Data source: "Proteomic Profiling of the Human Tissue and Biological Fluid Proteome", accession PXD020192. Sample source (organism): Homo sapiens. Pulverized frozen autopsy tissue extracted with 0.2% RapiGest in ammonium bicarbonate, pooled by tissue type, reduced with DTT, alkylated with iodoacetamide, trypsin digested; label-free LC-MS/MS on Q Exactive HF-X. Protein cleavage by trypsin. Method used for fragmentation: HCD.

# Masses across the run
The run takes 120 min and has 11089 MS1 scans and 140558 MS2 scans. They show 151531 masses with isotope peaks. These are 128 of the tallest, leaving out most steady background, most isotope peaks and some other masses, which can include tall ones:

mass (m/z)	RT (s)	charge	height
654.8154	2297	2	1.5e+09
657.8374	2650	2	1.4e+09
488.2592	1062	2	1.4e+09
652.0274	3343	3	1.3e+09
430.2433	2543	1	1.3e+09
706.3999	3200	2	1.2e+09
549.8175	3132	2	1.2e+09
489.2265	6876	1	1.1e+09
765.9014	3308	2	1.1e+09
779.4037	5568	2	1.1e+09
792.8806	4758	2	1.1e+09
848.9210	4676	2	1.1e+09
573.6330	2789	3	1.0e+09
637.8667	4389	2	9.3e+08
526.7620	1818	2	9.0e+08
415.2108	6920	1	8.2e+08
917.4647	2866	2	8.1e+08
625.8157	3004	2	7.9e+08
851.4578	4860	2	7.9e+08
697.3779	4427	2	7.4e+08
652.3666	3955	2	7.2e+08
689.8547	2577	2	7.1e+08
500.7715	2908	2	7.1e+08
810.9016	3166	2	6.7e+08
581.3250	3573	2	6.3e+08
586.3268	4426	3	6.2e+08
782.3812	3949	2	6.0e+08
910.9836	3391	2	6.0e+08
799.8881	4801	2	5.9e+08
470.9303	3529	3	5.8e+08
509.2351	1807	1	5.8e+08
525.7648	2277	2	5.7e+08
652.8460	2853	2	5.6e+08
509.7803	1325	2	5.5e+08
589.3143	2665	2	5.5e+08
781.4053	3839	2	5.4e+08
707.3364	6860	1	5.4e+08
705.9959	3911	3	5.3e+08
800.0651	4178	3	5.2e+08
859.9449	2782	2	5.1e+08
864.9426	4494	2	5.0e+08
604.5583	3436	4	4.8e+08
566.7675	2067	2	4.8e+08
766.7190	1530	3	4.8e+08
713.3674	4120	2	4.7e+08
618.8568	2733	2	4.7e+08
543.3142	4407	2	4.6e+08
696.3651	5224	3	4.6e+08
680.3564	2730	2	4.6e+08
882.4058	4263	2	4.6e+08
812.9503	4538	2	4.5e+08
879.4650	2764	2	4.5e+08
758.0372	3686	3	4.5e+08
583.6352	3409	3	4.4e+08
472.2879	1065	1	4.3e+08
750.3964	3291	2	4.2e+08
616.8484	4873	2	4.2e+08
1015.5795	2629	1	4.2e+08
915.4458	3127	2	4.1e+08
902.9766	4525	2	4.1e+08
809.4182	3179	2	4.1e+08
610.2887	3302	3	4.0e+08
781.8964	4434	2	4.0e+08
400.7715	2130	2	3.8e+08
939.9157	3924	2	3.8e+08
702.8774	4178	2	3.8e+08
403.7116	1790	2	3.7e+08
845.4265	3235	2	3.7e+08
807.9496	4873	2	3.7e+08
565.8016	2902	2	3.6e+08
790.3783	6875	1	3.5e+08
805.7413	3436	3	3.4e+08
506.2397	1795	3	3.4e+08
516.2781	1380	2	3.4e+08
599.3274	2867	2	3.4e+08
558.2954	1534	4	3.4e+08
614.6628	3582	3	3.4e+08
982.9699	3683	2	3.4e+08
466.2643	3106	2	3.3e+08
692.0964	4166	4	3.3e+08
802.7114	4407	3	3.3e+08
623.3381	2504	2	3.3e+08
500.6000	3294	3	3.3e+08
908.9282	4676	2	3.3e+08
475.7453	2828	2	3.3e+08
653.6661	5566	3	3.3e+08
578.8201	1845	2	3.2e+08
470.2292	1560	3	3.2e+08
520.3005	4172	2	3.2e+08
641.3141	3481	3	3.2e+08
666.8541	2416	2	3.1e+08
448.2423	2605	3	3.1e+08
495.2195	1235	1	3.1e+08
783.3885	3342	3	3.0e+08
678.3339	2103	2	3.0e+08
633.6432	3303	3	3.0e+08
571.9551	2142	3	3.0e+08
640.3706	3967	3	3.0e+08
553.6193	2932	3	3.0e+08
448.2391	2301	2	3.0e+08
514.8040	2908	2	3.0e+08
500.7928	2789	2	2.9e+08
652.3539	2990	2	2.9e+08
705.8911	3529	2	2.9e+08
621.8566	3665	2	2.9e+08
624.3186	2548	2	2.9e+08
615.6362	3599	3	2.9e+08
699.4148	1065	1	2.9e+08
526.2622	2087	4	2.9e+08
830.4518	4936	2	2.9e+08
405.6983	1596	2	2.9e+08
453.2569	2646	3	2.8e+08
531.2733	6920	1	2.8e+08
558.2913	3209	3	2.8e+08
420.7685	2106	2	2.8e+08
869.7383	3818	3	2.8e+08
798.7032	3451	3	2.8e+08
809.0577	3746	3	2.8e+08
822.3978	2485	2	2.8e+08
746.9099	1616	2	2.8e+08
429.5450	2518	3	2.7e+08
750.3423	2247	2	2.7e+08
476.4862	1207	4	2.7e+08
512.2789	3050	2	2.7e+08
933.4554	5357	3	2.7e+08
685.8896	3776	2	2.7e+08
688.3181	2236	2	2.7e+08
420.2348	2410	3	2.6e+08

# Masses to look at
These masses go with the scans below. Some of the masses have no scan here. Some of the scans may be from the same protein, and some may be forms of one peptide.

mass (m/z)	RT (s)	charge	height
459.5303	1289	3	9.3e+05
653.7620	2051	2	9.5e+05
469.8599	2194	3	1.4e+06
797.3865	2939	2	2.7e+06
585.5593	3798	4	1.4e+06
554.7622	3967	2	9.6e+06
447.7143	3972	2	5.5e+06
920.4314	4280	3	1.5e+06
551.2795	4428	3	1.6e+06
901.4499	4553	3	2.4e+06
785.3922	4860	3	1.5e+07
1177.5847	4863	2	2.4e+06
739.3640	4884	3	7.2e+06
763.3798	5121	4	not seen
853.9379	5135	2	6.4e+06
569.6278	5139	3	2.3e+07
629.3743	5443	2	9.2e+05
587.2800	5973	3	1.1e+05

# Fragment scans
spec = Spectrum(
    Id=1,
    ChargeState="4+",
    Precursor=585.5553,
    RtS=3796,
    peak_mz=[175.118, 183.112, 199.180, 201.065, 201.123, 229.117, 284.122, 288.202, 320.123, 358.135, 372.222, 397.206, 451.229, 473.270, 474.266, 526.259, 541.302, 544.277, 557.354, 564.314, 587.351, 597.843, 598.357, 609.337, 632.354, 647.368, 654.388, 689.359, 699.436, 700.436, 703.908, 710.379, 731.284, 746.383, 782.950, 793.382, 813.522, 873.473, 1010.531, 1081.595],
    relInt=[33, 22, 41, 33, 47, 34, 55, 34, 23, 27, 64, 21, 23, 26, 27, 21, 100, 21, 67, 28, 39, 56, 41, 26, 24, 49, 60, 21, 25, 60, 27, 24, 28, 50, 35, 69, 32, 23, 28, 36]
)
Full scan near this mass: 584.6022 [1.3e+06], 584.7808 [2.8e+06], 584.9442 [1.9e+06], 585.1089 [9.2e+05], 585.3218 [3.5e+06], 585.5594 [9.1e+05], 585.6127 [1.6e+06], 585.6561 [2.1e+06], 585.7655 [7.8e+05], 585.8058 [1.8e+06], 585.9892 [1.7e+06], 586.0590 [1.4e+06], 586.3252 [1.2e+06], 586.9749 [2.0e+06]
Fragment assignments: y6 (689.36), y8 +AI (873.47), y9 +H (1010.53), y12^2+ +GLI (647.37), y13^2+ +I (703.91), y15^2+ +GT (782.95), b5 (544.28), y3-18 (372.22), b5-18 (526.26)
Potential peptides: {"QTISNAC[+57.0215]GTIGLIHAIANNKDK": "90%"}
Protein: Ubiquitin carboxyl-terminal hydrolase isozyme L3 (UCHL3, P15374)

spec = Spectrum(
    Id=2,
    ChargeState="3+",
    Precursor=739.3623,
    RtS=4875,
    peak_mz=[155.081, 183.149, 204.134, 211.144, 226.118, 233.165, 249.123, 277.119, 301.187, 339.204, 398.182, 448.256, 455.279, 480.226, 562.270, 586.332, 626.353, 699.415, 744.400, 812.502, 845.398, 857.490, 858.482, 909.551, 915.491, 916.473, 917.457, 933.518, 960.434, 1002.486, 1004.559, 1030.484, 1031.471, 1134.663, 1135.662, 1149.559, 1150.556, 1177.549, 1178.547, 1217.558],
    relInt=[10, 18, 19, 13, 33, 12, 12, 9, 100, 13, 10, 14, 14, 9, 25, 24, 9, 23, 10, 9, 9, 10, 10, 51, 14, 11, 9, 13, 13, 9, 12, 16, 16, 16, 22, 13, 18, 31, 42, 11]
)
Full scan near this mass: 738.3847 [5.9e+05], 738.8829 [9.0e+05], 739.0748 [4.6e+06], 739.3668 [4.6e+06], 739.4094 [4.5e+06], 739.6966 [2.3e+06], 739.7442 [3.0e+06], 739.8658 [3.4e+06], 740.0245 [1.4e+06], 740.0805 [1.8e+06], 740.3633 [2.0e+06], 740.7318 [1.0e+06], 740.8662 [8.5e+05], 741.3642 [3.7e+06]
Fragment assignments: y6 (744.40), y7 +L (857.49), y8 +F (1004.56), b2 +FE (277.12), a2 (249.12)
Potential peptides: {"FETEKNN[+0.9840]GAGYFLEHLAFK": "40%", "FETEKN[+0.9840]NGAGYFLEHLAFK": "10%", "other": "50%"}
Too few site-determining ions to place the modification firmly.
Protein: Cytochrome b-c1 complex subunit 1, mitochondrial (UQCRC1, P31930), if the peptide is right

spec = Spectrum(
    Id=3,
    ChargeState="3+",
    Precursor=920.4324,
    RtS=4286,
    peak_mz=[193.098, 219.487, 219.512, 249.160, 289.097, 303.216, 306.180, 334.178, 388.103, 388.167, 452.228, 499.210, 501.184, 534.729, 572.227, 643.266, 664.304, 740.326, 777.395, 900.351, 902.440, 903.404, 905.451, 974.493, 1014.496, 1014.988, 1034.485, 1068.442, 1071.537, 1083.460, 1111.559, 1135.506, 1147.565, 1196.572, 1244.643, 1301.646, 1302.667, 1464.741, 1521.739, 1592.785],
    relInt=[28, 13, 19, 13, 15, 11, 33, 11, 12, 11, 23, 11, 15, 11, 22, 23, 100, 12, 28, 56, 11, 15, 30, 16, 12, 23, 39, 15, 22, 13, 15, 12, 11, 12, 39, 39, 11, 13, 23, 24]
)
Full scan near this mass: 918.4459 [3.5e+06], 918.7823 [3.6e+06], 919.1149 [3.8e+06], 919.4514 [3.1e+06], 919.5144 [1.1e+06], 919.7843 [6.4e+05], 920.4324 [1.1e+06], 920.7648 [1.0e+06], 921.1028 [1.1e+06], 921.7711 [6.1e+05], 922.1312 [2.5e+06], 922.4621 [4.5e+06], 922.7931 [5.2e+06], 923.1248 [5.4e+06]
Fragment assignments: y3 +YNR (452.23), y5 +PD (664.30), y6 +L (777.40), y7 +Q (905.45), y8 +E (1034.49), y9 +I (1147.57), y10 +P (1244.64), y11 +G (1301.65), y13 +GY (1521.74), y14 +A (1592.79), b2 +[+57.0215]-YI (334.18), b5 +YDQ (740.33), b6 +C[+57.0215] (900.35), b8 +PA (1068.44), a1 (193.10), a2 (306.18), QC[+57.0215] internal (289.10)
Potential peptides: {"[+57.0215]-YIYDQC[+57.0215]PAVAGYGPIEQLPDYNR": "70%", "other": "30%"}
Protein: Cytochrome b-c1 complex subunit 1, mitochondrial (UQCRC1, P31930), if the peptide is right

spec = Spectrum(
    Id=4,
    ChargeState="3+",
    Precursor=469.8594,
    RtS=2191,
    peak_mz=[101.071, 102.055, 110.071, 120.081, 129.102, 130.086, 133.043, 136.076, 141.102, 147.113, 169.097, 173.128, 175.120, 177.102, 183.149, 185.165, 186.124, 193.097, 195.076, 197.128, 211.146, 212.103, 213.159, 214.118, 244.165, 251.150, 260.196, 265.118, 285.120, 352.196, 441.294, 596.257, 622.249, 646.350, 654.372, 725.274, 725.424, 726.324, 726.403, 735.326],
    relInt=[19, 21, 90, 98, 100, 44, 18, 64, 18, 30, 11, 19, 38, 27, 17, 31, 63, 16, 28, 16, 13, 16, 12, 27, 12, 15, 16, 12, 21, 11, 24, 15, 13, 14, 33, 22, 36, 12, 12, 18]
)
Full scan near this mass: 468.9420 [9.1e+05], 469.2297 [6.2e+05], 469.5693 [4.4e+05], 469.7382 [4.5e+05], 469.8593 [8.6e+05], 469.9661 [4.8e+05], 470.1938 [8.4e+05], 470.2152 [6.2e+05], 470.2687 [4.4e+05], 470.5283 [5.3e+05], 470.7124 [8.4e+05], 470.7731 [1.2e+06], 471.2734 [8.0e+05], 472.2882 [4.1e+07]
Fragment assignments: y2 +HE (285.12), Imm-E (102.06), Imm-H (110.07), Imm-F (120.08), Imm-C(cam) (133.04)
Potential peptides: {"TTAC[+57.0215]HEFFEHE": "35%", "other": "65%"}
Protein: Protein S100-B (S100B, P04271), if the peptide is right

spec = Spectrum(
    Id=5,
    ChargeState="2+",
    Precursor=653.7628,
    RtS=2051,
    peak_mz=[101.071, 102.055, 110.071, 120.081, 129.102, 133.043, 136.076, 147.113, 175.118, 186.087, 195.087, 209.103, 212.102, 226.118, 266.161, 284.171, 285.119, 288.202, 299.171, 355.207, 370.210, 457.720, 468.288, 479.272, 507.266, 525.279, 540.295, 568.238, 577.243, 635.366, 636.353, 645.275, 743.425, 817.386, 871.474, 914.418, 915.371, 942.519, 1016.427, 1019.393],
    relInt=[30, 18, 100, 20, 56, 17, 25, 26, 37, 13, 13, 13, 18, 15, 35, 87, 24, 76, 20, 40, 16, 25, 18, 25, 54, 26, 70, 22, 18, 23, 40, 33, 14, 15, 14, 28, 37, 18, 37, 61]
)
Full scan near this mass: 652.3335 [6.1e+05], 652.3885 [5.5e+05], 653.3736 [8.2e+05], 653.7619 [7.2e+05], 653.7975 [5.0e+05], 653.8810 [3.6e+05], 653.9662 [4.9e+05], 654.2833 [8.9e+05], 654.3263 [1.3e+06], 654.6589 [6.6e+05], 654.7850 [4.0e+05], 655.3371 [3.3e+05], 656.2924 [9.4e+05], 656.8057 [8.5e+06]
Fragment assignments: y2 +HE (285.12), Imm-E (102.06), Imm-H (110.07), Imm-F (120.08), Imm-C(cam) (133.04)
Potential peptides: {"TAC[+57.0215]HEFFEHE": "30%", "other": "70%"}
Protein: Protein S100-B (S100B, P04271), if the peptide is right

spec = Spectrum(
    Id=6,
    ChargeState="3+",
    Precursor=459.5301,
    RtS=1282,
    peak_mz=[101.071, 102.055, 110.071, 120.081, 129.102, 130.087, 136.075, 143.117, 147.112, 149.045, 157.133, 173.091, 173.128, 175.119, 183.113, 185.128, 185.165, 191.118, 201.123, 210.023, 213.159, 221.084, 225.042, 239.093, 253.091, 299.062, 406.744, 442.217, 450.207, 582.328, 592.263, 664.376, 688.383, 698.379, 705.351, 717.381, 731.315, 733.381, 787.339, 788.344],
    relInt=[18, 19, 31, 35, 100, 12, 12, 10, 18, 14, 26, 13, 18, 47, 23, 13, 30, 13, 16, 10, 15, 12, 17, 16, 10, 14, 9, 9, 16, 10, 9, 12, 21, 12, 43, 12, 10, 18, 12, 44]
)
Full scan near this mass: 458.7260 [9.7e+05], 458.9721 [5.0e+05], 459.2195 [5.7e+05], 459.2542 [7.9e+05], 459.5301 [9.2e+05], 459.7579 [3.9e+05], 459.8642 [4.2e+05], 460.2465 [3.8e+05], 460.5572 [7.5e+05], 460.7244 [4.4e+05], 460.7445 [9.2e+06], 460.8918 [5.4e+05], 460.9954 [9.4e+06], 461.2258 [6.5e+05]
Fragment assignments: y1 +R (175.12), y5 (664.38), Imm-F (120.08)
Potential peptides: {"M[+15.9949]C[+57.0215]ASSC[+57.0215]DFVKR": "60%", "other": "40%"}
Protein: Lymphocyte antigen 6H (LY6H, O94772), if the peptide is right

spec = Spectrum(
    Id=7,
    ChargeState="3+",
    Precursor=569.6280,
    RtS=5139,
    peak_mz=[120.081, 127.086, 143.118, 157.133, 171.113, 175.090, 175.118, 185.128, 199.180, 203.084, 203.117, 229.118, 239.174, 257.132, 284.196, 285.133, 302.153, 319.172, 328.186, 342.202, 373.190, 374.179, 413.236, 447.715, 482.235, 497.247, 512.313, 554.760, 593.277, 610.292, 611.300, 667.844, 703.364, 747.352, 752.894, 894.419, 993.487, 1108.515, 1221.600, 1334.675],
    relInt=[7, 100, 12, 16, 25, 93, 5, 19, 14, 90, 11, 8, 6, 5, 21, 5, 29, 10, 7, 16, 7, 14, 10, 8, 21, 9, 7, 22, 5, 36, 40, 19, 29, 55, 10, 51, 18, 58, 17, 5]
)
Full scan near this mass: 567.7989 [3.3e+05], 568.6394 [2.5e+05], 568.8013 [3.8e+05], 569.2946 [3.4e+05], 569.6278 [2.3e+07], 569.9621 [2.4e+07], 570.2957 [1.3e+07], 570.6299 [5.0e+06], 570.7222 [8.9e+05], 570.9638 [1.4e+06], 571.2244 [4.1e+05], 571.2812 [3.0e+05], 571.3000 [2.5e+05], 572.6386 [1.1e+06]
Fragment assignments: y1 +R (175.12), y3 +SG (319.17), y4 +Y (482.24), y5 +Q (610.29), y6 +H (747.35), y6^2+ (374.18), y7 +F (894.42), y7^2+ (447.72), y8 +V (993.49), y8^2+ (497.25), y9 +D (1108.52), y9^2+ (554.76), y10 +I (1221.60), y10^2+ (611.30), y11 +L (1334.68), y11^2+ (667.84), y12^2+ +A (703.36), y13^2+ +V (752.89), b2 +AM (203.08), b3 +V (302.15), b4 +A (373.19), a2 (175.09), VA-28 internal (143.12), AL-28 internal (157.13), VA internal (171.11), AL internal (185.13), ID internal (229.12), VAL internal (284.20), FH internal (285.13), IDV internal (328.19), LID internal (342.20), ALID internal (413.24), Imm-F (120.08)
Potential peptides: {"AMVALIDVFHQYSGR": "99%"}
Protein: Protein S100-B (S100B, P04271)

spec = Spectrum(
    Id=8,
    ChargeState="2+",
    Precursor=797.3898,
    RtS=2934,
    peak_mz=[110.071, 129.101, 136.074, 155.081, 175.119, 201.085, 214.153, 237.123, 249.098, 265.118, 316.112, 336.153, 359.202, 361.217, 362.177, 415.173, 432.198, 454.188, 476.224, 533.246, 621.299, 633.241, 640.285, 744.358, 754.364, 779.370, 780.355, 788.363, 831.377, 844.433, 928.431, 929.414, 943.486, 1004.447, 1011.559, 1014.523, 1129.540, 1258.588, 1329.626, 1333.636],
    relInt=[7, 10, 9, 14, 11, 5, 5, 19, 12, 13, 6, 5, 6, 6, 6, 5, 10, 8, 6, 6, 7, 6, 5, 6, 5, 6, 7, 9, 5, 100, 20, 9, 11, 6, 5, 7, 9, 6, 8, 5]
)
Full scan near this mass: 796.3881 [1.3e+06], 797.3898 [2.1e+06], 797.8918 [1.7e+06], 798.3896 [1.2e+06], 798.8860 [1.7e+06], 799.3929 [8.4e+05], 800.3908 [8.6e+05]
Fragment assignments: y1 +R (175.12), y3 +PC[+57.0215] (432.20), y4 +T (533.25), y7 +PTL (844.43), y8 +V (943.49), y9 +A (1014.52), y10 +D (1129.54), y11 +E (1258.59), y12 +A (1329.63), b2 +TY (265.12), b3 +A (336.15), y3-17 (415.17), y11-17^2+ (621.30), b6-18 (633.24), a2 (237.12), parent-18^2+ (788.36), AE internal (201.09), AED internal (316.11), Imm-Y (136.07)
Potential peptides: {"TYAEDAVPTLTPC[+57.0215]R": "90%"}
Protein: Cytochrome b-c1 complex subunit 1, mitochondrial (UQCRC1, P31930)

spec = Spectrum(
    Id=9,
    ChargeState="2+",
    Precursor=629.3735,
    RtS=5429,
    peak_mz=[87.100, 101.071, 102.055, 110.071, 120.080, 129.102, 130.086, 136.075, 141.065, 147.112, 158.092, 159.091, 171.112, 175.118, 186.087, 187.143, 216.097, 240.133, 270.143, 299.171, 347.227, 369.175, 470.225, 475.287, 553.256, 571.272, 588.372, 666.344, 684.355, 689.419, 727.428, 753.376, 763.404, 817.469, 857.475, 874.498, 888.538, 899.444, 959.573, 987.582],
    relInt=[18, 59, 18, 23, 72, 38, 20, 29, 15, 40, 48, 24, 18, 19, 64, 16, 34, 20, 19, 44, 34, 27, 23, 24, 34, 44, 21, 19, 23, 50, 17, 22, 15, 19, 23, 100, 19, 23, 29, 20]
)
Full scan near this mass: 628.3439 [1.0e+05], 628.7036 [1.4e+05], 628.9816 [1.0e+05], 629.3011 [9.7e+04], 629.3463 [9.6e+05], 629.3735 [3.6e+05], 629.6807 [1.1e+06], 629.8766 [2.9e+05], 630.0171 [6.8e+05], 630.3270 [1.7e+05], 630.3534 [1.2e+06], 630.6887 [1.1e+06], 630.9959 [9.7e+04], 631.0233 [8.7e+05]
Fragment assignments: y1 +K (147.11), y8 (888.54), y9 +A (959.57), b2 +NA (186.09), b3 +I (299.17), y1-18 (129.10), y1-17 (130.09), a2 (158.09), Imm-E (102.06)
Potential peptides: {"NAIAETIIALTK": "90%"}
Protein: E3 ubiquitin-protein ligase MYCBP2 (MYCBP2, O75592)

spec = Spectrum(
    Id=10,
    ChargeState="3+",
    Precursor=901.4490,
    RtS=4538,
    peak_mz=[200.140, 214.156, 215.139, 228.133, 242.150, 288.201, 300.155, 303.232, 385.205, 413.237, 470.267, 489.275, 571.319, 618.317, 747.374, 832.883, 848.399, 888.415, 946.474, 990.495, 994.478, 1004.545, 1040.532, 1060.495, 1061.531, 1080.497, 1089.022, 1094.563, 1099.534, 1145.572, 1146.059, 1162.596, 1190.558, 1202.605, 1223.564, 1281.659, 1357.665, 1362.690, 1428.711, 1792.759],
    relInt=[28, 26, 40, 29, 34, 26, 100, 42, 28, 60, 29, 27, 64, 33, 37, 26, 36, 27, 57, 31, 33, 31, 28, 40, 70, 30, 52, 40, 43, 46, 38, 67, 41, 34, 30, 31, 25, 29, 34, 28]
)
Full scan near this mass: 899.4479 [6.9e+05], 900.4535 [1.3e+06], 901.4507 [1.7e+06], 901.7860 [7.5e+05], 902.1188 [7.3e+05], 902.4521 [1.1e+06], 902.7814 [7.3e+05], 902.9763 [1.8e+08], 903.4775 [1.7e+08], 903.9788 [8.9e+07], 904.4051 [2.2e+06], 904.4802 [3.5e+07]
Fragment assignments: y3 +K[+57.0215]ER (489.28), y4 +E (618.32), y8 (1061.53), y9 +E (1190.56), y13^2+ (832.88), y17^2+ (1060.50), y18^2+ +G (1089.02), y19^2+ +L (1145.57), b3 +AVE (300.16), b4 +L (413.24), y16-17^2+ (994.48), y18-17^2+ (1080.50), GDIV internal (385.21)
Potential peptides: {"AVELLGDIVQNC[+57.0215]SLEDSQIEK[+57.0215]ER": "25%", "AVELLGDIVQNC[+57.0215]SLEDSQIEKE[+57.0215]R": "10%", "other": "65%"}
Too few site-determining ions to place the modification firmly.
Protein: Cytochrome b-c1 complex subunit 1, mitochondrial (UQCRC1, P31930), if the peptide is right

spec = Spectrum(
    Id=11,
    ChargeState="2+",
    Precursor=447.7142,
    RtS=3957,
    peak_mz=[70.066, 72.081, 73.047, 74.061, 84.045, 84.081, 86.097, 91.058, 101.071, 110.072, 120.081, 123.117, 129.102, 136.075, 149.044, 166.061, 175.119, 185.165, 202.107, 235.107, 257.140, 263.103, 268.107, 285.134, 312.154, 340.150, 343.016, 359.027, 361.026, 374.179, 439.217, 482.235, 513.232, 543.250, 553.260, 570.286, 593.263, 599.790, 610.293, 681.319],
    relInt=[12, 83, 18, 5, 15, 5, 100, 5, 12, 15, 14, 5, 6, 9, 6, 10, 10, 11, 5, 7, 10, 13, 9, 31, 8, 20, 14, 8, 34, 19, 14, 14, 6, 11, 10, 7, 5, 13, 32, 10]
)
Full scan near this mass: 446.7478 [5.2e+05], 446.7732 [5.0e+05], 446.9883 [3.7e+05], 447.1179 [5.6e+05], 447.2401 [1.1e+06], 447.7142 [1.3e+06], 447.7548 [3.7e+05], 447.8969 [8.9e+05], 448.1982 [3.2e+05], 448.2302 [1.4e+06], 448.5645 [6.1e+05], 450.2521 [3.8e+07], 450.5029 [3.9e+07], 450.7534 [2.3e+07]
Against scan 7, this peptide measures about 812.45 Da lighter. Recurring here: scan 7's y1, y4, y5 and y6^2+.
Fragment assignments: y1 +R (175.12), y4 +YSG (482.24), y5 +Q (610.29), y6^2+ +H (374.18), b2 +FH (285.13), y5-17 (593.26), a2 (257.14), Imm-Q-17 (84.05), Imm-Q (101.07), Imm-H (110.07), Imm-F (120.08), Imm-Y (136.08)
Potential peptides: {"FHQYSGR": "95%"}
Protein: Protein S100-B (S100B, P04271)

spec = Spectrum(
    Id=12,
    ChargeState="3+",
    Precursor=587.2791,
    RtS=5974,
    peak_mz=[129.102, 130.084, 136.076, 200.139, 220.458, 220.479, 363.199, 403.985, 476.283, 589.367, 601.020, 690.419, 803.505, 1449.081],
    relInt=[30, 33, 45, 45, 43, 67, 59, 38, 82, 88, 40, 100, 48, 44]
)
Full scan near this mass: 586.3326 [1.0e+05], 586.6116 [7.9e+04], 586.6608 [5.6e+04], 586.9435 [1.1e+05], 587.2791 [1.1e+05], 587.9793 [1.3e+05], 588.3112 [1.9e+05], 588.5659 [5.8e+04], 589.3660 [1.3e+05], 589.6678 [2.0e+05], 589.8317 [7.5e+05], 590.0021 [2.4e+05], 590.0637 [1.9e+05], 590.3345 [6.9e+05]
Fragment assignments: nothing assigned
Potential peptides: unassigned

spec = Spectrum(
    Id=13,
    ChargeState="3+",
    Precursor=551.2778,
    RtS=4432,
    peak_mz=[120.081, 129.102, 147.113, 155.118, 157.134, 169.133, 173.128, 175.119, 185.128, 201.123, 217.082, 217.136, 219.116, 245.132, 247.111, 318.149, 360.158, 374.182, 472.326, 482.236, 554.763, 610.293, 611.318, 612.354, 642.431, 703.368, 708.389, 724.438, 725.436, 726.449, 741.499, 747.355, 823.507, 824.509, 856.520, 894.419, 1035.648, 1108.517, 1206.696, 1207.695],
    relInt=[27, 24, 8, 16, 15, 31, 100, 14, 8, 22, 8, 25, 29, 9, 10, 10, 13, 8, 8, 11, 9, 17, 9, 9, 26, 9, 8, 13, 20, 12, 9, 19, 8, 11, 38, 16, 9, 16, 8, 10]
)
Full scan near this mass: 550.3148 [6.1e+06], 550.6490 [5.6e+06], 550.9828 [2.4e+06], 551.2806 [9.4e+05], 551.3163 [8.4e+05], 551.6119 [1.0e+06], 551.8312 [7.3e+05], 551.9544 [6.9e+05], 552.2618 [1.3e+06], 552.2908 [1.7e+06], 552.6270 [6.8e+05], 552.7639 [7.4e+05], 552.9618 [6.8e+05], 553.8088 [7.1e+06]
Compared with scan 7, this peptide measures about 55.05 Da lighter. Recurring here: scan 7's y4, y5, y6, y6^2+, y7, y9, y9^2+ and y12^2+.
Fragment assignments: y1 +R (175.12), y4 +YSG (482.24), y5 +Q (610.29), y6 +H (747.36), y6^2+ (374.18), y7 +F (894.42), y9 +DV (1108.52), y9^2+ (554.76), y12^2+ +ALI (703.37), b2 +M[+15.9949]V (247.11), b3 +A (318.15), a2 (219.12), Imm-F (120.08)
Potential peptides: {"M[+15.9949]VALIDVFHQYSGR": "99%"}
Protein: Protein S100-B (S100B, P04271)

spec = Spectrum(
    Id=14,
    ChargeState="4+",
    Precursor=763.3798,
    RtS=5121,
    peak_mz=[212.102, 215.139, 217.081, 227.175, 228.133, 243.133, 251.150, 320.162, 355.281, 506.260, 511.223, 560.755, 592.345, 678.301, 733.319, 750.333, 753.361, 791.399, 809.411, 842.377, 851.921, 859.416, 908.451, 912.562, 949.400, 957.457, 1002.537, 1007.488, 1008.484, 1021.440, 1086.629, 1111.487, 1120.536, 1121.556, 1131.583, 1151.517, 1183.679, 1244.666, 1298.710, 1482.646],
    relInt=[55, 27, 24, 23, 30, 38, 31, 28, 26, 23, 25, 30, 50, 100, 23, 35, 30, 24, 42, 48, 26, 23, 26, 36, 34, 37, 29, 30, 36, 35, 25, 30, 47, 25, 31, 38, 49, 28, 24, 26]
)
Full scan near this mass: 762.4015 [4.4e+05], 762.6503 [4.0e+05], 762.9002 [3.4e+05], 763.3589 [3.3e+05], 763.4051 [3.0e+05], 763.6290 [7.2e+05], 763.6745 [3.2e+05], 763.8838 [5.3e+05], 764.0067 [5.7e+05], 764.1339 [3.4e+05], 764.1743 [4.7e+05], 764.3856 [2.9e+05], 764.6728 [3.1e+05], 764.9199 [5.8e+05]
Fragment assignments: y9 (1002.54), y10 +E (1131.58), y11 +L (1244.67), b7 (750.33), b10 +VGD (1021.44), b10^2+ (511.22), b15 (1482.65), b7-17 (733.32)
Potential peptides: {"YGKDATNVGDEGGFAPNILENSEALELVK": "60%", "other": "40%"}
Protein: Gamma-enolase (ENO2, P09104), if the peptide is right

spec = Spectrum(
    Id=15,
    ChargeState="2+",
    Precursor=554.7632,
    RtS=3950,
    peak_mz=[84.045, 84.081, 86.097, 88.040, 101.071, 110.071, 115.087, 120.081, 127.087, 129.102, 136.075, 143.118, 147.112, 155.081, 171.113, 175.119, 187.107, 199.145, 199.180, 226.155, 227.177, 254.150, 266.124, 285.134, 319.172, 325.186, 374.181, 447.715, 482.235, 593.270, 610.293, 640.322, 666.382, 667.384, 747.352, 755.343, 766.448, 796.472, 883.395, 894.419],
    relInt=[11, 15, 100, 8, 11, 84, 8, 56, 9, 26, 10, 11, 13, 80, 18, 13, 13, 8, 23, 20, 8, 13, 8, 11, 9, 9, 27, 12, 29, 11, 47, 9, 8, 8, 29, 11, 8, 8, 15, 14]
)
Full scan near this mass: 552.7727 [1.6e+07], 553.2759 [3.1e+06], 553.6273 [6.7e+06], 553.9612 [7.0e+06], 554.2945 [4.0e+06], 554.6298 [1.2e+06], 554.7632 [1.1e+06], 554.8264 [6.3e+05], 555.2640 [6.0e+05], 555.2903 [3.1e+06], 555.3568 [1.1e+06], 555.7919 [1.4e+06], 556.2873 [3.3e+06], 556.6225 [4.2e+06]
Against scan 11, this peptide measures about 214.10 Da heavier. Recurring here: that scan's y1, y4, y5 and y6^2+.
Fragment assignments: y1 +R (175.12), y3 +SG (319.17), y4 +Y (482.24), y5 +Q (610.29), y6 +H (747.35), y6^2+ (374.18), y7 +F (894.42), y7^2+ (447.72), y5-17 (593.27), a1 (88.04), a2 (187.11), HQ internal (266.12), FH internal (285.13), Imm-Q-17 (84.05), Imm-Q (101.07), Imm-H (110.07), Imm-F (120.08), Imm-Y (136.08)
Potential peptides: {"DVFHQYSGR": "99%"}
Protein: Protein S100-B (S100B, P04271)

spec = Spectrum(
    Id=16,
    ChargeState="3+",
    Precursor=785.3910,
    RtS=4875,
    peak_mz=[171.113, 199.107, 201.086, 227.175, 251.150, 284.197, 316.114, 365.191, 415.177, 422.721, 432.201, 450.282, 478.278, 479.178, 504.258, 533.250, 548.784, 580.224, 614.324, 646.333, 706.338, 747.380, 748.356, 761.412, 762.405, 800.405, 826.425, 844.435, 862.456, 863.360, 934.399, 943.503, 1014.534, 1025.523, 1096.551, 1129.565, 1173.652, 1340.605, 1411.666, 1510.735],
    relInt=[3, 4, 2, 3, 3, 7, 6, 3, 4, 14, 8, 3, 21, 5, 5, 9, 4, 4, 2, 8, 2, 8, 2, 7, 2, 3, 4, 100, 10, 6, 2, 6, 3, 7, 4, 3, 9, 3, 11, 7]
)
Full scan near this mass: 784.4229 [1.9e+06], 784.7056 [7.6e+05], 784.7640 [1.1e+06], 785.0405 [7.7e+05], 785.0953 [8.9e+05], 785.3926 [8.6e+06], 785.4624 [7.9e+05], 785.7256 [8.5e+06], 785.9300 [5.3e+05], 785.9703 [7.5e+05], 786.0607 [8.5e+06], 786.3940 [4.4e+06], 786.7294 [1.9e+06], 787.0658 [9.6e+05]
Compared with scan 8, this peptide measures about 760.39 Da heavier. Recurring here: scan 8's y3, y4, y7, y8, y9 and y10. Shifted by that mass: scan 8's b2 to 1025.52 (b9 here), b3 to 1096.55 (b10 here).
Fragment assignments: y3 +PC[+57.0215]R (432.20), y4 +T (533.25), y5 +L (646.33), y6 +T (747.38), y7 +P (844.44), y7^2+ (422.72), y8 +V (943.50), y9 +A (1014.53), y10 +D (1129.57), b2 +HL (251.15), b4 +GG (365.19), b5 +I (478.28), b7 +PW (761.41), b8 +T (862.46), b9 +Y (1025.52), b10 +A (1096.55), b10^2+ (548.78), b13 +EDA (1411.67), b13^2+ (706.34), b14 +V (1510.74), y3-17 (415.18), y7-18 (826.43), b9-18^2+ (504.26), a5 (450.28), LG internal (171.11), PT internal (199.11), AE internal (201.09), AED internal (316.11), YAED internal (479.18)
Potential peptides: {"HLGGIPWTYAEDAVPTLTPC[+57.0215]R": "99%"}
Protein: Cytochrome b-c1 complex subunit 1, mitochondrial (UQCRC1, P31930)

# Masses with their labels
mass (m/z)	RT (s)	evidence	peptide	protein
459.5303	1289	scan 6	M[+15.9949]C[+57.0215]ASSC[+57.0215]DFVKR (uncertain)	LY6H, if the peptide is right
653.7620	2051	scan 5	TAC[+57.0215]HEFFEHE (only a guess)	S100B, if the peptide is right
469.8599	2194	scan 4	TTAC[+57.0215]HEFFEHE (only a guess)	S100B, if the peptide is right
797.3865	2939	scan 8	TYAEDAVPTLTPC[+57.0215]R	UQCRC1
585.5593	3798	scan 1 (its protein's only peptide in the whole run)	QTISNAC[+57.0215]GTIGLIHAIANNKDK	UCHL3 (rests on one peptide)
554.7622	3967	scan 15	DVFHQYSGR	S100B
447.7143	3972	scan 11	FHQYSGR	S100B
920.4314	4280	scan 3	[+57.0215]-YIYDQC[+57.0215]PAVAGYGPIEQLPDYNR (uncertain)	UQCRC1, if the peptide is right
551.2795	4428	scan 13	M[+15.9949]VALIDVFHQYSGR	S100B
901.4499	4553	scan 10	AVELLGDIVQNC[+57.0215]SLEDSQIEK[+57.0215]ER (only a guess)	UQCRC1, if the peptide is right
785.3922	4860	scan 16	HLGGIPWTYAEDAVPTLTPC[+57.0215]R	UQCRC1
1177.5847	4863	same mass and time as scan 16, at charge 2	HLGGIPWTYAEDAVPTLTPC[+57.0215]R	UQCRC1
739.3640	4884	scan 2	FETEKNN[+0.9840]GAGYFLEHLAFK (only a guess)	UQCRC1, if the peptide is right
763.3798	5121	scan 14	YGKDATNVGDEGGFAPNILENSEALELVK (uncertain)	ENO2, if the peptide is right
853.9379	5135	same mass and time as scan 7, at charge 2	AMVALIDVFHQYSGR	S100B
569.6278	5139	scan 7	AMVALIDVFHQYSGR	S100B
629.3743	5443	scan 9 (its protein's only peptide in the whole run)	NAIAETIIALTK	MYCBP2 (rests on one peptide)
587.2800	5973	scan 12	unlabelled	-

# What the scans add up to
- Scans 7, 11, 13 and 15: 4 peptides of Protein S100-B (S100B, P04271). These scans cover residues 7-21 of its 92 residues. Scans 4 and 5 may belong here too.
- Scans 8 and 16: 2 peptides of Cytochrome b-c1 complex subunit 1, mitochondrial (UQCRC1, P31930). These scans cover residues 249-269 of its 480 residues. Scans 2, 3 and 10 may belong here too.